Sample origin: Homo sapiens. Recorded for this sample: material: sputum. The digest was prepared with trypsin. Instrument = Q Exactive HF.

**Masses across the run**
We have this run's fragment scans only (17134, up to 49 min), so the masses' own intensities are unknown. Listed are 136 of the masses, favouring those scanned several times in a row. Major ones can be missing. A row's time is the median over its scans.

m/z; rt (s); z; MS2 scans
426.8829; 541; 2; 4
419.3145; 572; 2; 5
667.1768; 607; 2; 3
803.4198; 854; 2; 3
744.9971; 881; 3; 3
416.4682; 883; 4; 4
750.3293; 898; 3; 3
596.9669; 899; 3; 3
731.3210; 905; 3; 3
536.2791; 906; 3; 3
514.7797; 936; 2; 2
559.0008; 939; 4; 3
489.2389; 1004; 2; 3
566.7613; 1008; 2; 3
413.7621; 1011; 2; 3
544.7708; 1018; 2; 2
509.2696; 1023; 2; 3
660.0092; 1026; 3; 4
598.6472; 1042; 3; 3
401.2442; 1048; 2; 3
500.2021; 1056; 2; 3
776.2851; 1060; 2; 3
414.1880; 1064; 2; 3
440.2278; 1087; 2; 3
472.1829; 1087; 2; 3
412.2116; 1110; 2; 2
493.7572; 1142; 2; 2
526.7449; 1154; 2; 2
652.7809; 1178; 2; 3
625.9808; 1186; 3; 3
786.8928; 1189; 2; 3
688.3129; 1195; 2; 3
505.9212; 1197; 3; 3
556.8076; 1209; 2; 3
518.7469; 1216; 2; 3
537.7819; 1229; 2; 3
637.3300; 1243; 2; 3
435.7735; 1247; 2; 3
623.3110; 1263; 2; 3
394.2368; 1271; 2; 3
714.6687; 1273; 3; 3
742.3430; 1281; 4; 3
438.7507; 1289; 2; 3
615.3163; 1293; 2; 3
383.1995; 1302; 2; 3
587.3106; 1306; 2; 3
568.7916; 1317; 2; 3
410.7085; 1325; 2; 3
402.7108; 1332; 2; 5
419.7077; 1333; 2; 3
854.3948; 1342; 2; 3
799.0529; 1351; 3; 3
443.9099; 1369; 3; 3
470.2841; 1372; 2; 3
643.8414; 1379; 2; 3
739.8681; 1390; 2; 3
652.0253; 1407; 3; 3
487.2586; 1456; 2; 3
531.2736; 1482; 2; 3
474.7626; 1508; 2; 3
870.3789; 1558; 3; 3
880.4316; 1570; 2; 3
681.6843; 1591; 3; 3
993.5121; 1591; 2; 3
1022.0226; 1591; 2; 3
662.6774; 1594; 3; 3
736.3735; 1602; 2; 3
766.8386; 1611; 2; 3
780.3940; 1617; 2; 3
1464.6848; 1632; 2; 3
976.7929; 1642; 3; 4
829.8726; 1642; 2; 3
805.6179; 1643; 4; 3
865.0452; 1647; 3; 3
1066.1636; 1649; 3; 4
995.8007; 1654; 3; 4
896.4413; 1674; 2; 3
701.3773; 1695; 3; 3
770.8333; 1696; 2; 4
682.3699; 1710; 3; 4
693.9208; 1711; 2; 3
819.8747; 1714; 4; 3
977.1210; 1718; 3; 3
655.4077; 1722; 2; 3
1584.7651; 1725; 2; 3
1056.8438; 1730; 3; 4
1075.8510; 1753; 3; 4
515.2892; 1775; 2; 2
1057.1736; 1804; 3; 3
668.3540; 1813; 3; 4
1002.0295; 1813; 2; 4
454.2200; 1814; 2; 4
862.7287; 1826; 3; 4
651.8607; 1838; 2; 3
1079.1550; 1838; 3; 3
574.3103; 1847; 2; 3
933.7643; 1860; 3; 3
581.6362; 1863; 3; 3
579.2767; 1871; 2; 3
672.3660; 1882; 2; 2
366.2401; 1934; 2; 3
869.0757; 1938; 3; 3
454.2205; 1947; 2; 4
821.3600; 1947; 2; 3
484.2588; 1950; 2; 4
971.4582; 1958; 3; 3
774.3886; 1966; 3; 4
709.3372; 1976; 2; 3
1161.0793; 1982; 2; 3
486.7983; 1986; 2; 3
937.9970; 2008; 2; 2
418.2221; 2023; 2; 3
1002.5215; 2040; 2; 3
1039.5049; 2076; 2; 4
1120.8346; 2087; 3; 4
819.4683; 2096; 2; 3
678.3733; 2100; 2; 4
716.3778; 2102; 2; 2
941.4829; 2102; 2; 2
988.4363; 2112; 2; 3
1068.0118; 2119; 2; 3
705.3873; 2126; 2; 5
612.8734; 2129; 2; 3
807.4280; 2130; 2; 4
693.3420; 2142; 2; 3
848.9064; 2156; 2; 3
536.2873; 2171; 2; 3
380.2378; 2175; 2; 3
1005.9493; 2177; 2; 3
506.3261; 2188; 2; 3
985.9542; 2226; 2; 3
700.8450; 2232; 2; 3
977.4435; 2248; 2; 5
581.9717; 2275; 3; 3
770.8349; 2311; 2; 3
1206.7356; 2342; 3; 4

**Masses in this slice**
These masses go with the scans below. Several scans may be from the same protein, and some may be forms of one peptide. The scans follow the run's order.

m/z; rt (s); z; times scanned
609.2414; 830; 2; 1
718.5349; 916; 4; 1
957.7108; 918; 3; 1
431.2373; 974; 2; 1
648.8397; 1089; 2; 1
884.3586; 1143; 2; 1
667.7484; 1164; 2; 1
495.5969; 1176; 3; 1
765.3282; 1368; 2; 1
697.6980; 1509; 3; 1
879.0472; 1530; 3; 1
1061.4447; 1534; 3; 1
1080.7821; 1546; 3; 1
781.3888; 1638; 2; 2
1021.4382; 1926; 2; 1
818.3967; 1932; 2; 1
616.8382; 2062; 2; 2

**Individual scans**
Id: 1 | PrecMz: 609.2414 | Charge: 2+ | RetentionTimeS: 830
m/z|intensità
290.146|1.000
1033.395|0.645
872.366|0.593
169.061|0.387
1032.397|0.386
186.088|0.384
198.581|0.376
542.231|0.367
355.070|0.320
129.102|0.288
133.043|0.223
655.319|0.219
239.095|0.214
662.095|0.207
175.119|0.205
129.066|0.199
Assignment: GQC(+57.02)GC(+57.02)LHDDR
Reliability: 99%
Protein: IgGFc-binding protein (FCGBP, Q9Y6R7)
Annotated peaks:
ion	m/z
imm C(cam)	133.043
b2-NH3	169.061
y1	175.119
b2	186.088
y2	290.146
y4	542.231
y5	655.319
y7	872.366
y8	1032.397

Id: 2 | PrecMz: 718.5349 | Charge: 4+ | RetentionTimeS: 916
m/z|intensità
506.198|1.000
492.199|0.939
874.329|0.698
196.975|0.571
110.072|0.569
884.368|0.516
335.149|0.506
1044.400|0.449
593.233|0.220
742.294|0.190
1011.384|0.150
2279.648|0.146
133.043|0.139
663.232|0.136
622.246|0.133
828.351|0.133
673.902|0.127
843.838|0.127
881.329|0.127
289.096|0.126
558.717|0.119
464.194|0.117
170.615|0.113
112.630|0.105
Assignment: RC(+57.02)EC(+57.02)GPGGHVTC(+57.02)QEGAAC(+57.02)GPHEEC(+57.02)R
Reliability: 90%
Protein: IgGFc-binding protein (FCGBP, Q9Y6R7)
Annotated peaks:
ion	m/z
imm H	110.072
imm C(cam)	133.043
C(+57.02)Q internal	289.096
y2	335.149
y3	464.194
b9 2+	506.198
y4	593.233
y11 2+	622.246
b5	663.232
y13-NH3 2+	742.294
b8	874.329
y15 2+	881.329
y7	884.368
b9	1011.384
y8	1044.400

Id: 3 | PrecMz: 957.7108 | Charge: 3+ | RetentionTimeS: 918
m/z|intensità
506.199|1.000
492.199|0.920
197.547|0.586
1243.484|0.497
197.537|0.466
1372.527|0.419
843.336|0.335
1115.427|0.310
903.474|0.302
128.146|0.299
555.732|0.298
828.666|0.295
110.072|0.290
Assignment: RC(+57.02)EC(+57.02)GPGGHVTC(+57.02)QEGAAC(+57.02)GPHEEC(+57.02)R
Reliability: 90%
Protein: IgGFc-binding protein (FCGBP, Q9Y6R7)
Annotated peaks:
ion	m/z
imm H	110.072
b9 2+	506.199
b10 2+	555.732
b15 2+	843.336
y9	1115.427
y11	1243.484
y12	1372.527

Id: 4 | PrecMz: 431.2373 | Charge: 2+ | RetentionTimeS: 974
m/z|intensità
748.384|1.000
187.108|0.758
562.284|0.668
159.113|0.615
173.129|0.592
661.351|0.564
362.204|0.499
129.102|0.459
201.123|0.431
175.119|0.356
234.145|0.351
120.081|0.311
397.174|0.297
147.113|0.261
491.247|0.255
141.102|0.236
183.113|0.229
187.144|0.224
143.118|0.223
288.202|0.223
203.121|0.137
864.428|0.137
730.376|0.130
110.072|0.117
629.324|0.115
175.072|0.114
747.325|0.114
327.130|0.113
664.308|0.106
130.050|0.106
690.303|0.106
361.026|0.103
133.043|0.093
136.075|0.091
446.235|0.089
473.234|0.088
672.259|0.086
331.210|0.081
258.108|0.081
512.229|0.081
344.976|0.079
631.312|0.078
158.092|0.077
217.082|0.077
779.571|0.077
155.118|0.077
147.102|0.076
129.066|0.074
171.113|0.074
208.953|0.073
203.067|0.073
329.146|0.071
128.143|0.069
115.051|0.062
Assignment: ISVAQ(+0.98)GASK
Reliability: 99%
Protein: IgGFc-binding protein (FCGBP, Q9Y6R7)
Annotated peaks:
ion	m/z
GA internal	129.066
y1-H2O	129.102
VA-CO internal	143.118
y1	147.113
SV-CO internal	159.113
VA internal	171.113
a2	173.129
b2-H2O	183.113
SV internal	187.108
b2	201.123
y2	234.145
AQ(+0.98)G internal	258.108
AQ(+0.98)GA internal	329.146
y4	362.204
y5-H2O	473.234
y5	491.247
y6	562.284
y7	661.351
y8-H2O	730.376
y8	748.384

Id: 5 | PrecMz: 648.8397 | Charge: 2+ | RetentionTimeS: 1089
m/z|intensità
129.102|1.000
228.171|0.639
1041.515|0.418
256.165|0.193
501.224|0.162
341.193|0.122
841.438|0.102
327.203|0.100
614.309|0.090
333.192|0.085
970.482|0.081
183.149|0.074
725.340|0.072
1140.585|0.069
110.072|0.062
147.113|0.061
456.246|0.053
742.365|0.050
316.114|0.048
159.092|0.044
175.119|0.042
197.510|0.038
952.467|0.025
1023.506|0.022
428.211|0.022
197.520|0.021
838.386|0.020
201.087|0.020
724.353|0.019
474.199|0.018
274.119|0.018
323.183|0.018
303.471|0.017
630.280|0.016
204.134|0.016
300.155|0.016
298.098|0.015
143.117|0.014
Assignment: (+57.02)-VVAEVQIC(+57.02)HGK
Reliability: 85%
Protein: IgGFc-binding protein (FCGBP, Q9Y6R7)
Annotated peaks:
ion	m/z
imm H	110.072
a1	129.102
y1	147.113
AE internal	201.087
y2	204.134
a2	228.171
b2	256.165
C(+57.02)H internal	298.098
VAE internal	300.155
y3-H2O	323.183
b3	327.203
y3	341.193
AEVQ internal	428.211
b4	456.246
y4	501.224
y5	614.309
y6-NH3	725.340
y6	742.365
y7	841.438
y8-H2O	952.467
y8	970.482
y9-H2O	1023.506
y9	1041.515
y10	1140.585

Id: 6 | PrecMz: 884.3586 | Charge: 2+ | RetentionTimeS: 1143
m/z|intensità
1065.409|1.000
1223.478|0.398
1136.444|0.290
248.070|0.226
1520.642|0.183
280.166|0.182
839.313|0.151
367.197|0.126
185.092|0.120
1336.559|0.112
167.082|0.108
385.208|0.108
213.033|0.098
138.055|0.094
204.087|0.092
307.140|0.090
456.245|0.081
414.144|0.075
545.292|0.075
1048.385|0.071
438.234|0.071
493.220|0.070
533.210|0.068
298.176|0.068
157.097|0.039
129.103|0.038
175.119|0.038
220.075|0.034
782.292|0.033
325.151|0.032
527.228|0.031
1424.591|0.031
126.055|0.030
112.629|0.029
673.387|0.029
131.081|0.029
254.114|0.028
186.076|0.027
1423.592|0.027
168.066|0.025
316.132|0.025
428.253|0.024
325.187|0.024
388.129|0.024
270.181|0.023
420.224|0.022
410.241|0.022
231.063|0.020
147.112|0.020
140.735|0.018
Assignment: SC(+57.02)PSLSAPEGC(+57.02)ESAC(+57.02)R
Reliability: 99%
Protein: IgGFc-binding protein (FCGBP, Q9Y6R7)
Annotated peaks:
ion	m/z
PS-CO internal	157.097
PS-H2O internal	167.082
y1	175.119
PS internal	185.092
a2	220.075
b2	248.070
PSL-H2O internal	280.166
PSL internal	298.176
PSLS internal	385.208
b4-H2O	414.144
PSLSA internal	456.245
y4	493.220
b5-H2O	527.228
y9 2+	533.210
y6	782.292
y7	839.313
y9-NH3	1048.385
y9	1065.409
y10	1136.444
y11	1223.478
y12	1336.559
y13	1423.592
y13 isotope	1424.591
y14	1520.642

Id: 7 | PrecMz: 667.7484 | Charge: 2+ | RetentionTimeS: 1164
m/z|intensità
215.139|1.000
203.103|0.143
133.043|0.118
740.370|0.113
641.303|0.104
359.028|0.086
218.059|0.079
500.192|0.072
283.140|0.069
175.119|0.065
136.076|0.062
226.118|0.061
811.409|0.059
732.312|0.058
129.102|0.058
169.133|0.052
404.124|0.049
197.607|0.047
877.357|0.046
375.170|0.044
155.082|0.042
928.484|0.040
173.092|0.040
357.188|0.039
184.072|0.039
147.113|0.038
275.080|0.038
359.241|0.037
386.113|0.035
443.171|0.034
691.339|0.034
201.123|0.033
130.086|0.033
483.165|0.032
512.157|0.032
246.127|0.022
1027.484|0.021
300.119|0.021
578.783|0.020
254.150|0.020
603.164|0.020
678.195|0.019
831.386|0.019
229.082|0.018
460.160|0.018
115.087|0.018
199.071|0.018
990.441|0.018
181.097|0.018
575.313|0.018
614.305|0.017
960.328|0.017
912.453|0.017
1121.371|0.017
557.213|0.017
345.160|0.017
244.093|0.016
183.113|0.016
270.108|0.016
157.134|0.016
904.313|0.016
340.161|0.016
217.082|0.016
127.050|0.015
Assignment: GC(+57.02)GEGC(+57.02)GPQGC(+57.02)PV
Reliability: 99%
Protein: IgGFc-binding protein (FCGBP, Q9Y6R7)
Annotated peaks:
ion	m/z
imm C(cam)	133.043
y2	215.139
b2	218.059
GEG internal	244.093
b3	275.080
GPQ internal	283.140
GPQG internal	340.161
y3	375.170
b4-H2O	386.113
b4	404.124
C(+57.02)GPQ internal	443.171
b6-H2O	603.164
b7	678.195
b10	960.328

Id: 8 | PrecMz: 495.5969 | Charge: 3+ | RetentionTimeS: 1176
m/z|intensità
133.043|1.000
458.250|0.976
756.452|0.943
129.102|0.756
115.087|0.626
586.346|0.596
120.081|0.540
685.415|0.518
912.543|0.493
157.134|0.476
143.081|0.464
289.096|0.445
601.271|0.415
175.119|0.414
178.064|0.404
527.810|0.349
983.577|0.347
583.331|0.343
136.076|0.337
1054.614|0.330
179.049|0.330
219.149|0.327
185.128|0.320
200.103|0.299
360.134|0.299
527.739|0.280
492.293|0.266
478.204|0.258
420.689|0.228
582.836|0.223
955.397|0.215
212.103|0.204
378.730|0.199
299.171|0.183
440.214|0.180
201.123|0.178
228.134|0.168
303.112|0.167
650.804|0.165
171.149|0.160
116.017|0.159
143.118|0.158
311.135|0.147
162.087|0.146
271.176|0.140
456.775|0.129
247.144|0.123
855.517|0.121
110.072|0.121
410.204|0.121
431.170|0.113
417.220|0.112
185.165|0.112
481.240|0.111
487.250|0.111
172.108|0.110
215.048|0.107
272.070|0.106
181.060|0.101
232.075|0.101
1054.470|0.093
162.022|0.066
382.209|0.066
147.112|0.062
Assignment: AAC(+57.02)QAAGVAVKPWR
Reliability: 99%
Protein: IgGFc-binding protein (FCGBP, Q9Y6R7)
Annotated peaks:
ion	m/z
a2	115.087
imm C(cam)	133.043
b2	143.081
QA-CO internal	172.108
y1	175.119
QA internal	200.103
AGV internal	228.134
AC(+57.02) internal	232.075
C(+57.02)Q internal	289.096
AAGV internal	299.171
b3	303.112
AC(+57.02)Q internal	360.134
y6 2+	378.730
b4	431.170
y8 2+	456.775
y3	458.250
y9 2+	492.293
y10 2+	527.810
y11-NH3 2+	583.331
y4	586.346
y5	685.415
y6	756.452
y7	855.517
y8	912.543
y9	983.577
y10	1054.614

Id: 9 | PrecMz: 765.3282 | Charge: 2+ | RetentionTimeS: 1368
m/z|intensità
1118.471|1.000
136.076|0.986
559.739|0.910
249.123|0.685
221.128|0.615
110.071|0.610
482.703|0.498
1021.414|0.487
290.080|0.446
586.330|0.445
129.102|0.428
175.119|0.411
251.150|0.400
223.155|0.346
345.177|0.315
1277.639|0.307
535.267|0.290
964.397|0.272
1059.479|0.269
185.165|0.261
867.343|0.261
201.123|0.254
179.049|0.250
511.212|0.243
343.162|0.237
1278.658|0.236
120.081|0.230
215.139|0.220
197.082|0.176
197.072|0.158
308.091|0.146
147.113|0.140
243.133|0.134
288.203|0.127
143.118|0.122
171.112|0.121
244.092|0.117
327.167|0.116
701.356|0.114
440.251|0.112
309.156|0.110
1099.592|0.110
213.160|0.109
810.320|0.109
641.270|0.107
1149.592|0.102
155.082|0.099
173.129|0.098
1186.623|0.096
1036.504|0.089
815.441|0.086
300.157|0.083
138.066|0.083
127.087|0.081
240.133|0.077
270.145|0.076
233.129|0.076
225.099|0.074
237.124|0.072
Assignment: TFYPGPGC(+57.02)DSLC(+57.02)R
Reliability: 99%
Protein: IgGFc-binding protein (FCGBP, Q9Y6R7)
Annotated peaks:
ion	m/z
imm F	120.081
PG-CO internal	127.087
imm Y	136.076
PG internal	155.082
SL-CO internal	173.129
y1	175.119
SL internal	201.123
a2	221.128
b2	249.123
PGPG internal	309.156
y8 2+	482.703
y9 2+	511.212
y4	535.267
y10 2+	559.739
y11 2+	641.270
y6	810.320
y7	867.343
y8	964.397
y9	1021.414
y10	1118.471

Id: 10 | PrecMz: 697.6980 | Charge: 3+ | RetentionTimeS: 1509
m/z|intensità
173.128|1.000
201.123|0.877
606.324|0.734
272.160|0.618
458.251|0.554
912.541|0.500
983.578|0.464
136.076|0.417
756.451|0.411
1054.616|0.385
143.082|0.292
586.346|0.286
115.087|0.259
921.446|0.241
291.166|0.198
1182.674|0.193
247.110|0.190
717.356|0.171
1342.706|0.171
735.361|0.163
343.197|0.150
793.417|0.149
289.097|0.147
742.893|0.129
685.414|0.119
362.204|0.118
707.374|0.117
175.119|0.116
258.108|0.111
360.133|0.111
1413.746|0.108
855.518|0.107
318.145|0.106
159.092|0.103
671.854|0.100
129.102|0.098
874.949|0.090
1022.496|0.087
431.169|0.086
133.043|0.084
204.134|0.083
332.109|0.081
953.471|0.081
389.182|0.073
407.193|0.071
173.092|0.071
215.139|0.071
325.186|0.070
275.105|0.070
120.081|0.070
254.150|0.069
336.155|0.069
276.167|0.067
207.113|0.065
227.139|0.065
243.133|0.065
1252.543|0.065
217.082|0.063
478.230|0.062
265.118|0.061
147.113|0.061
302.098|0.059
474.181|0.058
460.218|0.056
Compared with scan 8, this peptide measures about 606.30 Da heavier. Recurring here: scan 8's y3, y4, y5, y6, y7, y8, y9 and y10.
Assignment: SLAAYTAAC(+57.02)QAAGVAVKPWR
Reliability: 99%
Protein: IgGFc-binding protein (FCGBP, Q9Y6R7)
Annotated peaks:
ion	m/z
imm C(cam)	133.043
imm Y	136.076
imm W	159.092
TA internal	173.092
a2	173.128
y1	175.119
b2	201.123
b3-H2O	254.150
YT internal	265.118
b3	272.160
C(+57.02)Q internal	289.097
AYT-H2O internal	318.145
b4-H2O	325.186
AYT internal	336.155
b4	343.197
AC(+57.02)Q internal	360.133
AAYT internal	407.193
AAC(+57.02)Q internal	431.169
y3	458.251
y4	586.346
y12 2+	671.854
y5	685.414
y13 2+	707.374
y14 2+	742.893
y6	756.451
y15 2+	793.417
y7	855.518
y16 2+	874.949
y8	912.541
y9	983.578
y10	1054.616
y11	1182.674
y12	1342.706
y13	1413.746
Probably co-isolated: AADDTWEPFASGK (2+, m/z 697.81): b2 143.082, y1 147.113, y2 204.134, b3 258.108, y3 291.166, y4 362.204, b5 474.181, y6 606.324, y8 921.446, y9 1022.496, y11 1252.543

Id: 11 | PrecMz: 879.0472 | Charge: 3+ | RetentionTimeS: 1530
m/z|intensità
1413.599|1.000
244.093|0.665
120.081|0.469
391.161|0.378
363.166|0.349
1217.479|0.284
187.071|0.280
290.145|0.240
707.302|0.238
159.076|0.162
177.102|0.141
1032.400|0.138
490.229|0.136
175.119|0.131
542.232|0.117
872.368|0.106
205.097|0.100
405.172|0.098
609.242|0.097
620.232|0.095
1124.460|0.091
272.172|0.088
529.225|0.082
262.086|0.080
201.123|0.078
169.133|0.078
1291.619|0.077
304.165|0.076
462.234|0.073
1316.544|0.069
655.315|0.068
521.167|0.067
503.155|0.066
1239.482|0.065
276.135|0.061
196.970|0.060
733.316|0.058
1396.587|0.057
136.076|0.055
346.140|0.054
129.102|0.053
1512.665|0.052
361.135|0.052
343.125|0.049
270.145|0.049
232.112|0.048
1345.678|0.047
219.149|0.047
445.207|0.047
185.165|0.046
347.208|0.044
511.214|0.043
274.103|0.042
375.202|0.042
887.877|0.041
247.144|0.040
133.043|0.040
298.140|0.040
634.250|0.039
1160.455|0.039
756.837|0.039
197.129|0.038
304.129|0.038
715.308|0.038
Against scan 1, the neutral mass is about 1417.65 Da heavier. Shared peaks include scan 1's y1, y2, y4, y5, y7 and y8.
Assignment: DAGFVLSGDTC(+57.02)VPVGQC(+57.02)GC(+57.02)LHDDR
Reliability: 99%
Protein: IgGFc-binding protein (FCGBP, Q9Y6R7)
Annotated peaks:
ion	m/z
imm F	120.081
imm C(cam)	133.043
a2	159.076
VP-CO internal	169.133
y1	175.119
GF-CO internal	177.102
b2	187.071
VP internal	197.129
LS internal	201.123
GF internal	205.097
FV-CO internal	219.149
b3	244.093
FV internal	247.144
TC(+57.02) internal	262.086
GDT internal	274.103
AGF internal	276.135
y2	290.145
GFV internal	304.165
SGDT internal	361.135
a4	363.166
AGFV internal	375.202
b4	391.161
y3	405.172
a5	462.234
b5	490.229
y4	542.232
y10 2+	609.242
y5	655.315
y12 2+	707.302
y13 2+	756.837
y7	872.368
y8	1032.400
y9	1160.455
y10	1217.479
y11	1316.544
y12	1413.599
y13	1512.665

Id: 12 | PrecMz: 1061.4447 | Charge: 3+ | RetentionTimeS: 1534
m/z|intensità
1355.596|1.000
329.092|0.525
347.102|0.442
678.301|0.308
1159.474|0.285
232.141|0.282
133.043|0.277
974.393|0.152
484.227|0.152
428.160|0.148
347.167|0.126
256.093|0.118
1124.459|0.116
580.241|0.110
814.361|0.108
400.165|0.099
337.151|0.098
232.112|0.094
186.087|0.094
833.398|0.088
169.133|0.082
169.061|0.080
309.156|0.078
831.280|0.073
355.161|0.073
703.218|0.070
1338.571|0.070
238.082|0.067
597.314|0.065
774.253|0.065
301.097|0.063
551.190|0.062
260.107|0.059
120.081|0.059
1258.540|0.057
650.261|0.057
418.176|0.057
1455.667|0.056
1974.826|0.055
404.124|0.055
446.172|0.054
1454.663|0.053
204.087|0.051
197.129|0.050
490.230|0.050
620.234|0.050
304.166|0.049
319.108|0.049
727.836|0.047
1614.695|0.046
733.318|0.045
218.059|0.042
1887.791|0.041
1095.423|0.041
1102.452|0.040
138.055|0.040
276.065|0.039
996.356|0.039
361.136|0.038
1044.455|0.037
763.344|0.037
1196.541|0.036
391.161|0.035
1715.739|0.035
Assignment: EGC(+57.02)VC(+57.02)DAGFVLSGDTC(+57.02)VPVGQC(+57.02)GC(+57.02)LHDGR
Reliability: 99%
Protein: IgGFc-binding protein (FCGBP, Q9Y6R7)
Annotated peaks:
ion	m/z
imm F	120.081
imm C(cam)	133.043
b2-H2O	169.061
VP-CO internal	169.133
GQ internal	186.087
VP internal	197.129
GC(+57.02) internal	218.059
C(+57.02)V-CO internal	232.112
y2	232.141
C(+57.02)V internal	260.107
C(+57.02)D internal	276.065
GFV internal	304.166
a3	319.108
b3-H2O	329.092
b3	347.102
y3	347.167
SGDT internal	361.136
DAGF internal	391.161
C(+57.02)DAG internal	404.124
a4	418.176
b4-H2O	428.160
b4	446.172
y4	484.227
y10 2+	580.241
y5	597.314
y12 2+	678.301
b6-H2O	703.218
y13 2+	727.836
b7-H2O	774.253
y7	814.361
b8-H2O	831.280
y8	974.393
b9	996.356
y19 2+	1044.455
b10	1095.423
y9	1102.452
y10	1159.474
y11	1258.540
y12-NH3	1338.571
y12	1355.596
y13	1454.663
y13 isotope	1455.667
y14	1614.695
y15	1715.739
y17	1887.791
y18	1974.826

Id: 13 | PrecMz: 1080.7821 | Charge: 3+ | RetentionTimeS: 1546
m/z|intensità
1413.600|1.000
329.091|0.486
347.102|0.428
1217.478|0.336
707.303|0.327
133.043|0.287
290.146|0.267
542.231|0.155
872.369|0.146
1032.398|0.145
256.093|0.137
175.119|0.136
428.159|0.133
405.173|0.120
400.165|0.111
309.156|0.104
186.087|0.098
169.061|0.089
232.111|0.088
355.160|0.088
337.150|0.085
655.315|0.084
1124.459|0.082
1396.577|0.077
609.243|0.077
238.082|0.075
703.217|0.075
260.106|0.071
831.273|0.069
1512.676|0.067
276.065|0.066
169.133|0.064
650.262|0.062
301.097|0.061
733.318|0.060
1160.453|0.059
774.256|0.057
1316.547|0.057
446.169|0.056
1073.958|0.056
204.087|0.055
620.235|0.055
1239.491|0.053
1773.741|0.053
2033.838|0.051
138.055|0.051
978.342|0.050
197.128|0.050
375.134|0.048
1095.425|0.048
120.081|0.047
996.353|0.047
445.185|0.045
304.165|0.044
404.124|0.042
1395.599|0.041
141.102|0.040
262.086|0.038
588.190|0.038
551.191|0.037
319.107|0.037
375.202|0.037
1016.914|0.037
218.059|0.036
Relative to scan 11, this peptide measures about 605.20 Da heavier. Recurring here: scan 11's y8, y9, y10, y10 2+, y11, y12, y12 2+ and y13. Shifted by that mass: scan 11's b4 to 996.353 (b9 here), b5 to 1095.425 (b10 here).
Assignment: EGC(+57.02)VC(+57.02)DAGFVLSGDTC(+57.02)VPVGQC(+57.02)GC(+57.02)LHDDR
Reliability: 99%
Protein: IgGFc-binding protein (FCGBP, Q9Y6R7)
Annotated peaks:
ion	m/z
imm F	120.081
imm C(cam)	133.043
b2-H2O	169.061
VP-CO internal	169.133
y1	175.119
GQ internal	186.087
VP internal	197.128
GC(+57.02) internal	218.059
C(+57.02)V-CO internal	232.111
C(+57.02)V internal	260.106
TC(+57.02) internal	262.086
C(+57.02)D internal	276.065
y2	290.146
GFV internal	304.165
a3	319.107
b3-H2O	329.091
b3	347.102
VC(+57.02)D internal	375.134
AGFV internal	375.202
C(+57.02)DAG internal	404.124
y3	405.173
b4-H2O	428.159
VGQC(+57.02) internal	445.185
b4	446.169
y4	542.231
b5-H2O	588.190
y10 2+	609.243
y11-NH3 2+	650.262
y5	655.315
b6-H2O	703.217
y12 2+	707.303
b7-H2O	774.256
b8-H2O	831.273
y7	872.369
b9-H2O	978.342
b9	996.353
y18 2+	1016.914
y8	1032.398
b10	1095.425
y9	1160.453
y10	1217.478
y11	1316.547
y12-H2O	1395.599
y12-NH3	1396.577
y12	1413.600
y13	1512.676
y15	1773.741

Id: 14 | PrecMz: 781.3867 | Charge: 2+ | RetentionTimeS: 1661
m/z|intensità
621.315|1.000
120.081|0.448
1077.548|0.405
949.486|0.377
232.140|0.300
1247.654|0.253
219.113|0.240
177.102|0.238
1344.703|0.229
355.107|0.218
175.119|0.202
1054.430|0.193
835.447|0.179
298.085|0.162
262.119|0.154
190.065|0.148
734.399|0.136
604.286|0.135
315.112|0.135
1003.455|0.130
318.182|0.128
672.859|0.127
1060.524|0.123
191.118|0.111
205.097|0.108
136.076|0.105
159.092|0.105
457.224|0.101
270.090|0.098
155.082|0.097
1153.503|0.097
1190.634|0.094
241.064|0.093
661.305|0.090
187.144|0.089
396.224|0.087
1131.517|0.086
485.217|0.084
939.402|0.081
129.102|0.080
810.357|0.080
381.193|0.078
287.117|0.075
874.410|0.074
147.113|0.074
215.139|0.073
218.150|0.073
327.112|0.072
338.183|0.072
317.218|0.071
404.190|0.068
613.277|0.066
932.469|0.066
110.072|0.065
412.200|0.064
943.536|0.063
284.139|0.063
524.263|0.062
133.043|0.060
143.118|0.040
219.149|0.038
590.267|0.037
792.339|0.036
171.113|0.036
Assignment: (+57.02)-C(+57.02)PGLQNTIPWYR
Reliability: 90%
Protein: IgGFc-binding protein (FCGBP, Q9Y6R7)
Annotated peaks:
ion	m/z
imm C(cam)	133.043
imm Y	136.076
GL-CO internal	143.118
PG internal	155.082
imm W	159.092
GL internal	171.113
y1	175.119
TI-CO internal	187.144
a1	190.065
TI internal	215.139
PW internal	284.139
a2	287.117
b2	315.112
y2	338.183
PGLQ internal	396.224
a4	457.224
b4	485.217
y3	524.263
y4-NH3	604.286
b5	613.277
y4	621.315
y11 2+	672.859
y5	734.399
b7-H2O	810.357
y6	835.447
y7-NH3	932.469
y7	949.486
y8-NH3	1060.524
y8	1077.548
y9	1190.634
y10	1247.654
y11	1344.703

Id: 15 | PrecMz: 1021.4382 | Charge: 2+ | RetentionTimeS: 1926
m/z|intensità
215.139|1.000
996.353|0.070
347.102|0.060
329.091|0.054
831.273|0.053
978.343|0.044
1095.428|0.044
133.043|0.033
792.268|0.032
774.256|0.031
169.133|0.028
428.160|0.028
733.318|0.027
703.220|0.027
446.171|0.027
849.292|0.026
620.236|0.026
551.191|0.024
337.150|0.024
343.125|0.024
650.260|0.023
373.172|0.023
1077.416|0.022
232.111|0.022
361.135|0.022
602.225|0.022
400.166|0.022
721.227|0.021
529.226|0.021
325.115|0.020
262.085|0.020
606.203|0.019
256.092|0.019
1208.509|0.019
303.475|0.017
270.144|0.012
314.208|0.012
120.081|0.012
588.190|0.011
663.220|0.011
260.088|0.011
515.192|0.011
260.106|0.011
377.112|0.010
Compared with scan 12, this peptide measures about 1140.45 Da lighter. The peaks in common include that scan's b3, b4, b9 and b10. Shifted by that mass: that scan's y12 to 215.139 (y2 here), y13 to 314.208 (y3 here).
Assignment: EGC(+57.02)VC(+57.02)DAGFVLSGDTC(+57.02)VPV
Reliability: 99%
Protein: IgGFc-binding protein (FCGBP, Q9Y6R7)
Annotated peaks:
ion	m/z
imm F	120.081
imm C(cam)	133.043
y2	215.139
C(+57.02)V-CO internal	232.111
SGD internal	260.088
C(+57.02)V internal	260.106
TC(+57.02) internal	262.085
y3	314.208
b3-H2O	329.091
b3	347.102
SGDT internal	361.135
LSGD internal	373.172
DTC(+57.02) internal	377.112
b4-H2O	428.160
b4	446.171
b5-H2O	588.190
b5	606.203
b6-H2O	703.220
b6	721.227
b7-H2O	774.256
b7	792.268
b8-H2O	831.273
b8	849.292
b9-H2O	978.343
b9	996.353
b10-H2O	1077.416
b10	1095.428
b11	1208.509

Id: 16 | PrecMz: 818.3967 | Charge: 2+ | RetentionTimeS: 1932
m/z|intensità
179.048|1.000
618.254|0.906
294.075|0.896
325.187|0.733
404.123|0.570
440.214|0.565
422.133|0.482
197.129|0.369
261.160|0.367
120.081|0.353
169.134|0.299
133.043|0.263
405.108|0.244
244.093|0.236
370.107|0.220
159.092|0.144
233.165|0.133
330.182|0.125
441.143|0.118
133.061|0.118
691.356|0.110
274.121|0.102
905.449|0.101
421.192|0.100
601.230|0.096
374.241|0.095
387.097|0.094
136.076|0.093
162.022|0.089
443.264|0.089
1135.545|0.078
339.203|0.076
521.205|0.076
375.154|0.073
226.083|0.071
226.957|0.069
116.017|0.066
Assignment: FLLSQGVC(+57.02)IPVQDC(+57.02)
Reliability: 99%
Protein: IgGFc-binding protein (FCGBP, Q9Y6R7)
Annotated peaks:
ion	m/z
imm F	120.081
imm C(cam)	133.043
PV-CO internal	169.134
y1	179.048
PV internal	197.129
a2	233.165
QD internal	244.093
b2	261.160
C(+57.02)I internal	274.121
y2	294.075
PVQ internal	325.187
b3	374.241
y3-H2O	404.123
y3-NH3	405.108
y3	422.133
PVQD internal	440.214
b4-H2O	443.264
y4	521.205
y5-NH3	601.230
y5	618.254
b8	905.449

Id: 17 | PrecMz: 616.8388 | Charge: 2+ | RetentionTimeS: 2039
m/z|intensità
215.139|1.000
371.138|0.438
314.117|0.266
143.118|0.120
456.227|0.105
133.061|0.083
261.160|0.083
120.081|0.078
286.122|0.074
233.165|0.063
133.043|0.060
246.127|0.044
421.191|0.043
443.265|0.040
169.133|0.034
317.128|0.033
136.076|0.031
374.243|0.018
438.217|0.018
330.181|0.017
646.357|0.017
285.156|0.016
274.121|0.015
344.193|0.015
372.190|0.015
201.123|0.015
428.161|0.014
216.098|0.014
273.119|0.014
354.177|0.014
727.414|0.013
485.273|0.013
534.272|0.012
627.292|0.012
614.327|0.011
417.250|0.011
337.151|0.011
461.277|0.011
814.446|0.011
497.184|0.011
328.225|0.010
Against scan 16, this peptide measures about 403.12 Da lighter. Shared peaks include scan 16's b2 and b3. Moved by the same mass: scan 16's y5 to 215.139 (y2 here).
Assignment: FLLSQGVC(+57.02)IPV
Reliability: 99%
Protein: IgGFc-binding protein (FCGBP, Q9Y6R7)
Annotated peaks:
ion	m/z
imm F	120.081
imm C(cam)	133.043
LS internal	201.123
y2	215.139
SQ internal	216.098
a2	233.165
C(+57.02)I-CO internal	246.127
b2	261.160
SQG internal	273.119
C(+57.02)I internal	274.121
QGV internal	285.156
GVC(+57.02) internal	317.128
y3	328.225
SQGV internal	372.190
b3	374.243
b4-H2O	443.265
b4	461.277
b6	646.357
b7-H2O	727.414

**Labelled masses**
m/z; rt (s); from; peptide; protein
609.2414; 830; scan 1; GQC(+57.02)GC(+57.02)LHDDR; FCGBP
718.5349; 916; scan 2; RC(+57.02)EC(+57.02)GPGGHVTC(+57.02)QEGAAC(+57.02)GPHEEC(+57.02)R; FCGBP
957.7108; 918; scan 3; RC(+57.02)EC(+57.02)GPGGHVTC(+57.02)QEGAAC(+57.02)GPHEEC(+57.02)R; FCGBP
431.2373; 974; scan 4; ISVAQ(+0.98)GASK; FCGBP
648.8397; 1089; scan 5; (+57.02)-VVAEVQIC(+57.02)HGK; FCGBP
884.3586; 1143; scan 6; SC(+57.02)PSLSAPEGC(+57.02)ESAC(+57.02)R; FCGBP
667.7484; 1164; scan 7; GC(+57.02)GEGC(+57.02)GPQGC(+57.02)PV; FCGBP
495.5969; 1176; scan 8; AAC(+57.02)QAAGVAVKPWR; FCGBP
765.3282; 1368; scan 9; TFYPGPGC(+57.02)DSLC(+57.02)R; FCGBP
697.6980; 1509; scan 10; SLAAYTAAC(+57.02)QAAGVAVKPWR; FCGBP
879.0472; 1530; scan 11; DAGFVLSGDTC(+57.02)VPVGQC(+57.02)GC(+57.02)LHDDR; FCGBP
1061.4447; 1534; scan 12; EGC(+57.02)VC(+57.02)DAGFVLSGDTC(+57.02)VPVGQC(+57.02)GC(+57.02)LHDGR; FCGBP
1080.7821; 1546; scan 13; EGC(+57.02)VC(+57.02)DAGFVLSGDTC(+57.02)VPVGQC(+57.02)GC(+57.02)LHDDR; FCGBP
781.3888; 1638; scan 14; (+57.02)-C(+57.02)PGLQNTIPWYR; FCGBP
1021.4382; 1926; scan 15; EGC(+57.02)VC(+57.02)DAGFVLSGDTC(+57.02)VPV; FCGBP
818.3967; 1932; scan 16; FLLSQGVC(+57.02)IPVQDC(+57.02); FCGBP
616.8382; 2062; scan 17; FLLSQGVC(+57.02)IPV; FCGBP

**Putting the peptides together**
- Scans 1, 2, 3, 4, 5, 6, 7, 8, 9, 10, 11, 12, 13, 14, 15, 16 and 17: 16 peptides of IgGFc-binding protein (FCGBP, Q9Y6R7). These scans cover residues 2353-2397, 2404-2416, 4174-4182, 4771-4799, 4816-4840, 5023-5035, 5093-5112, 5161-5174 and 5265-5287 of its 5405 residues.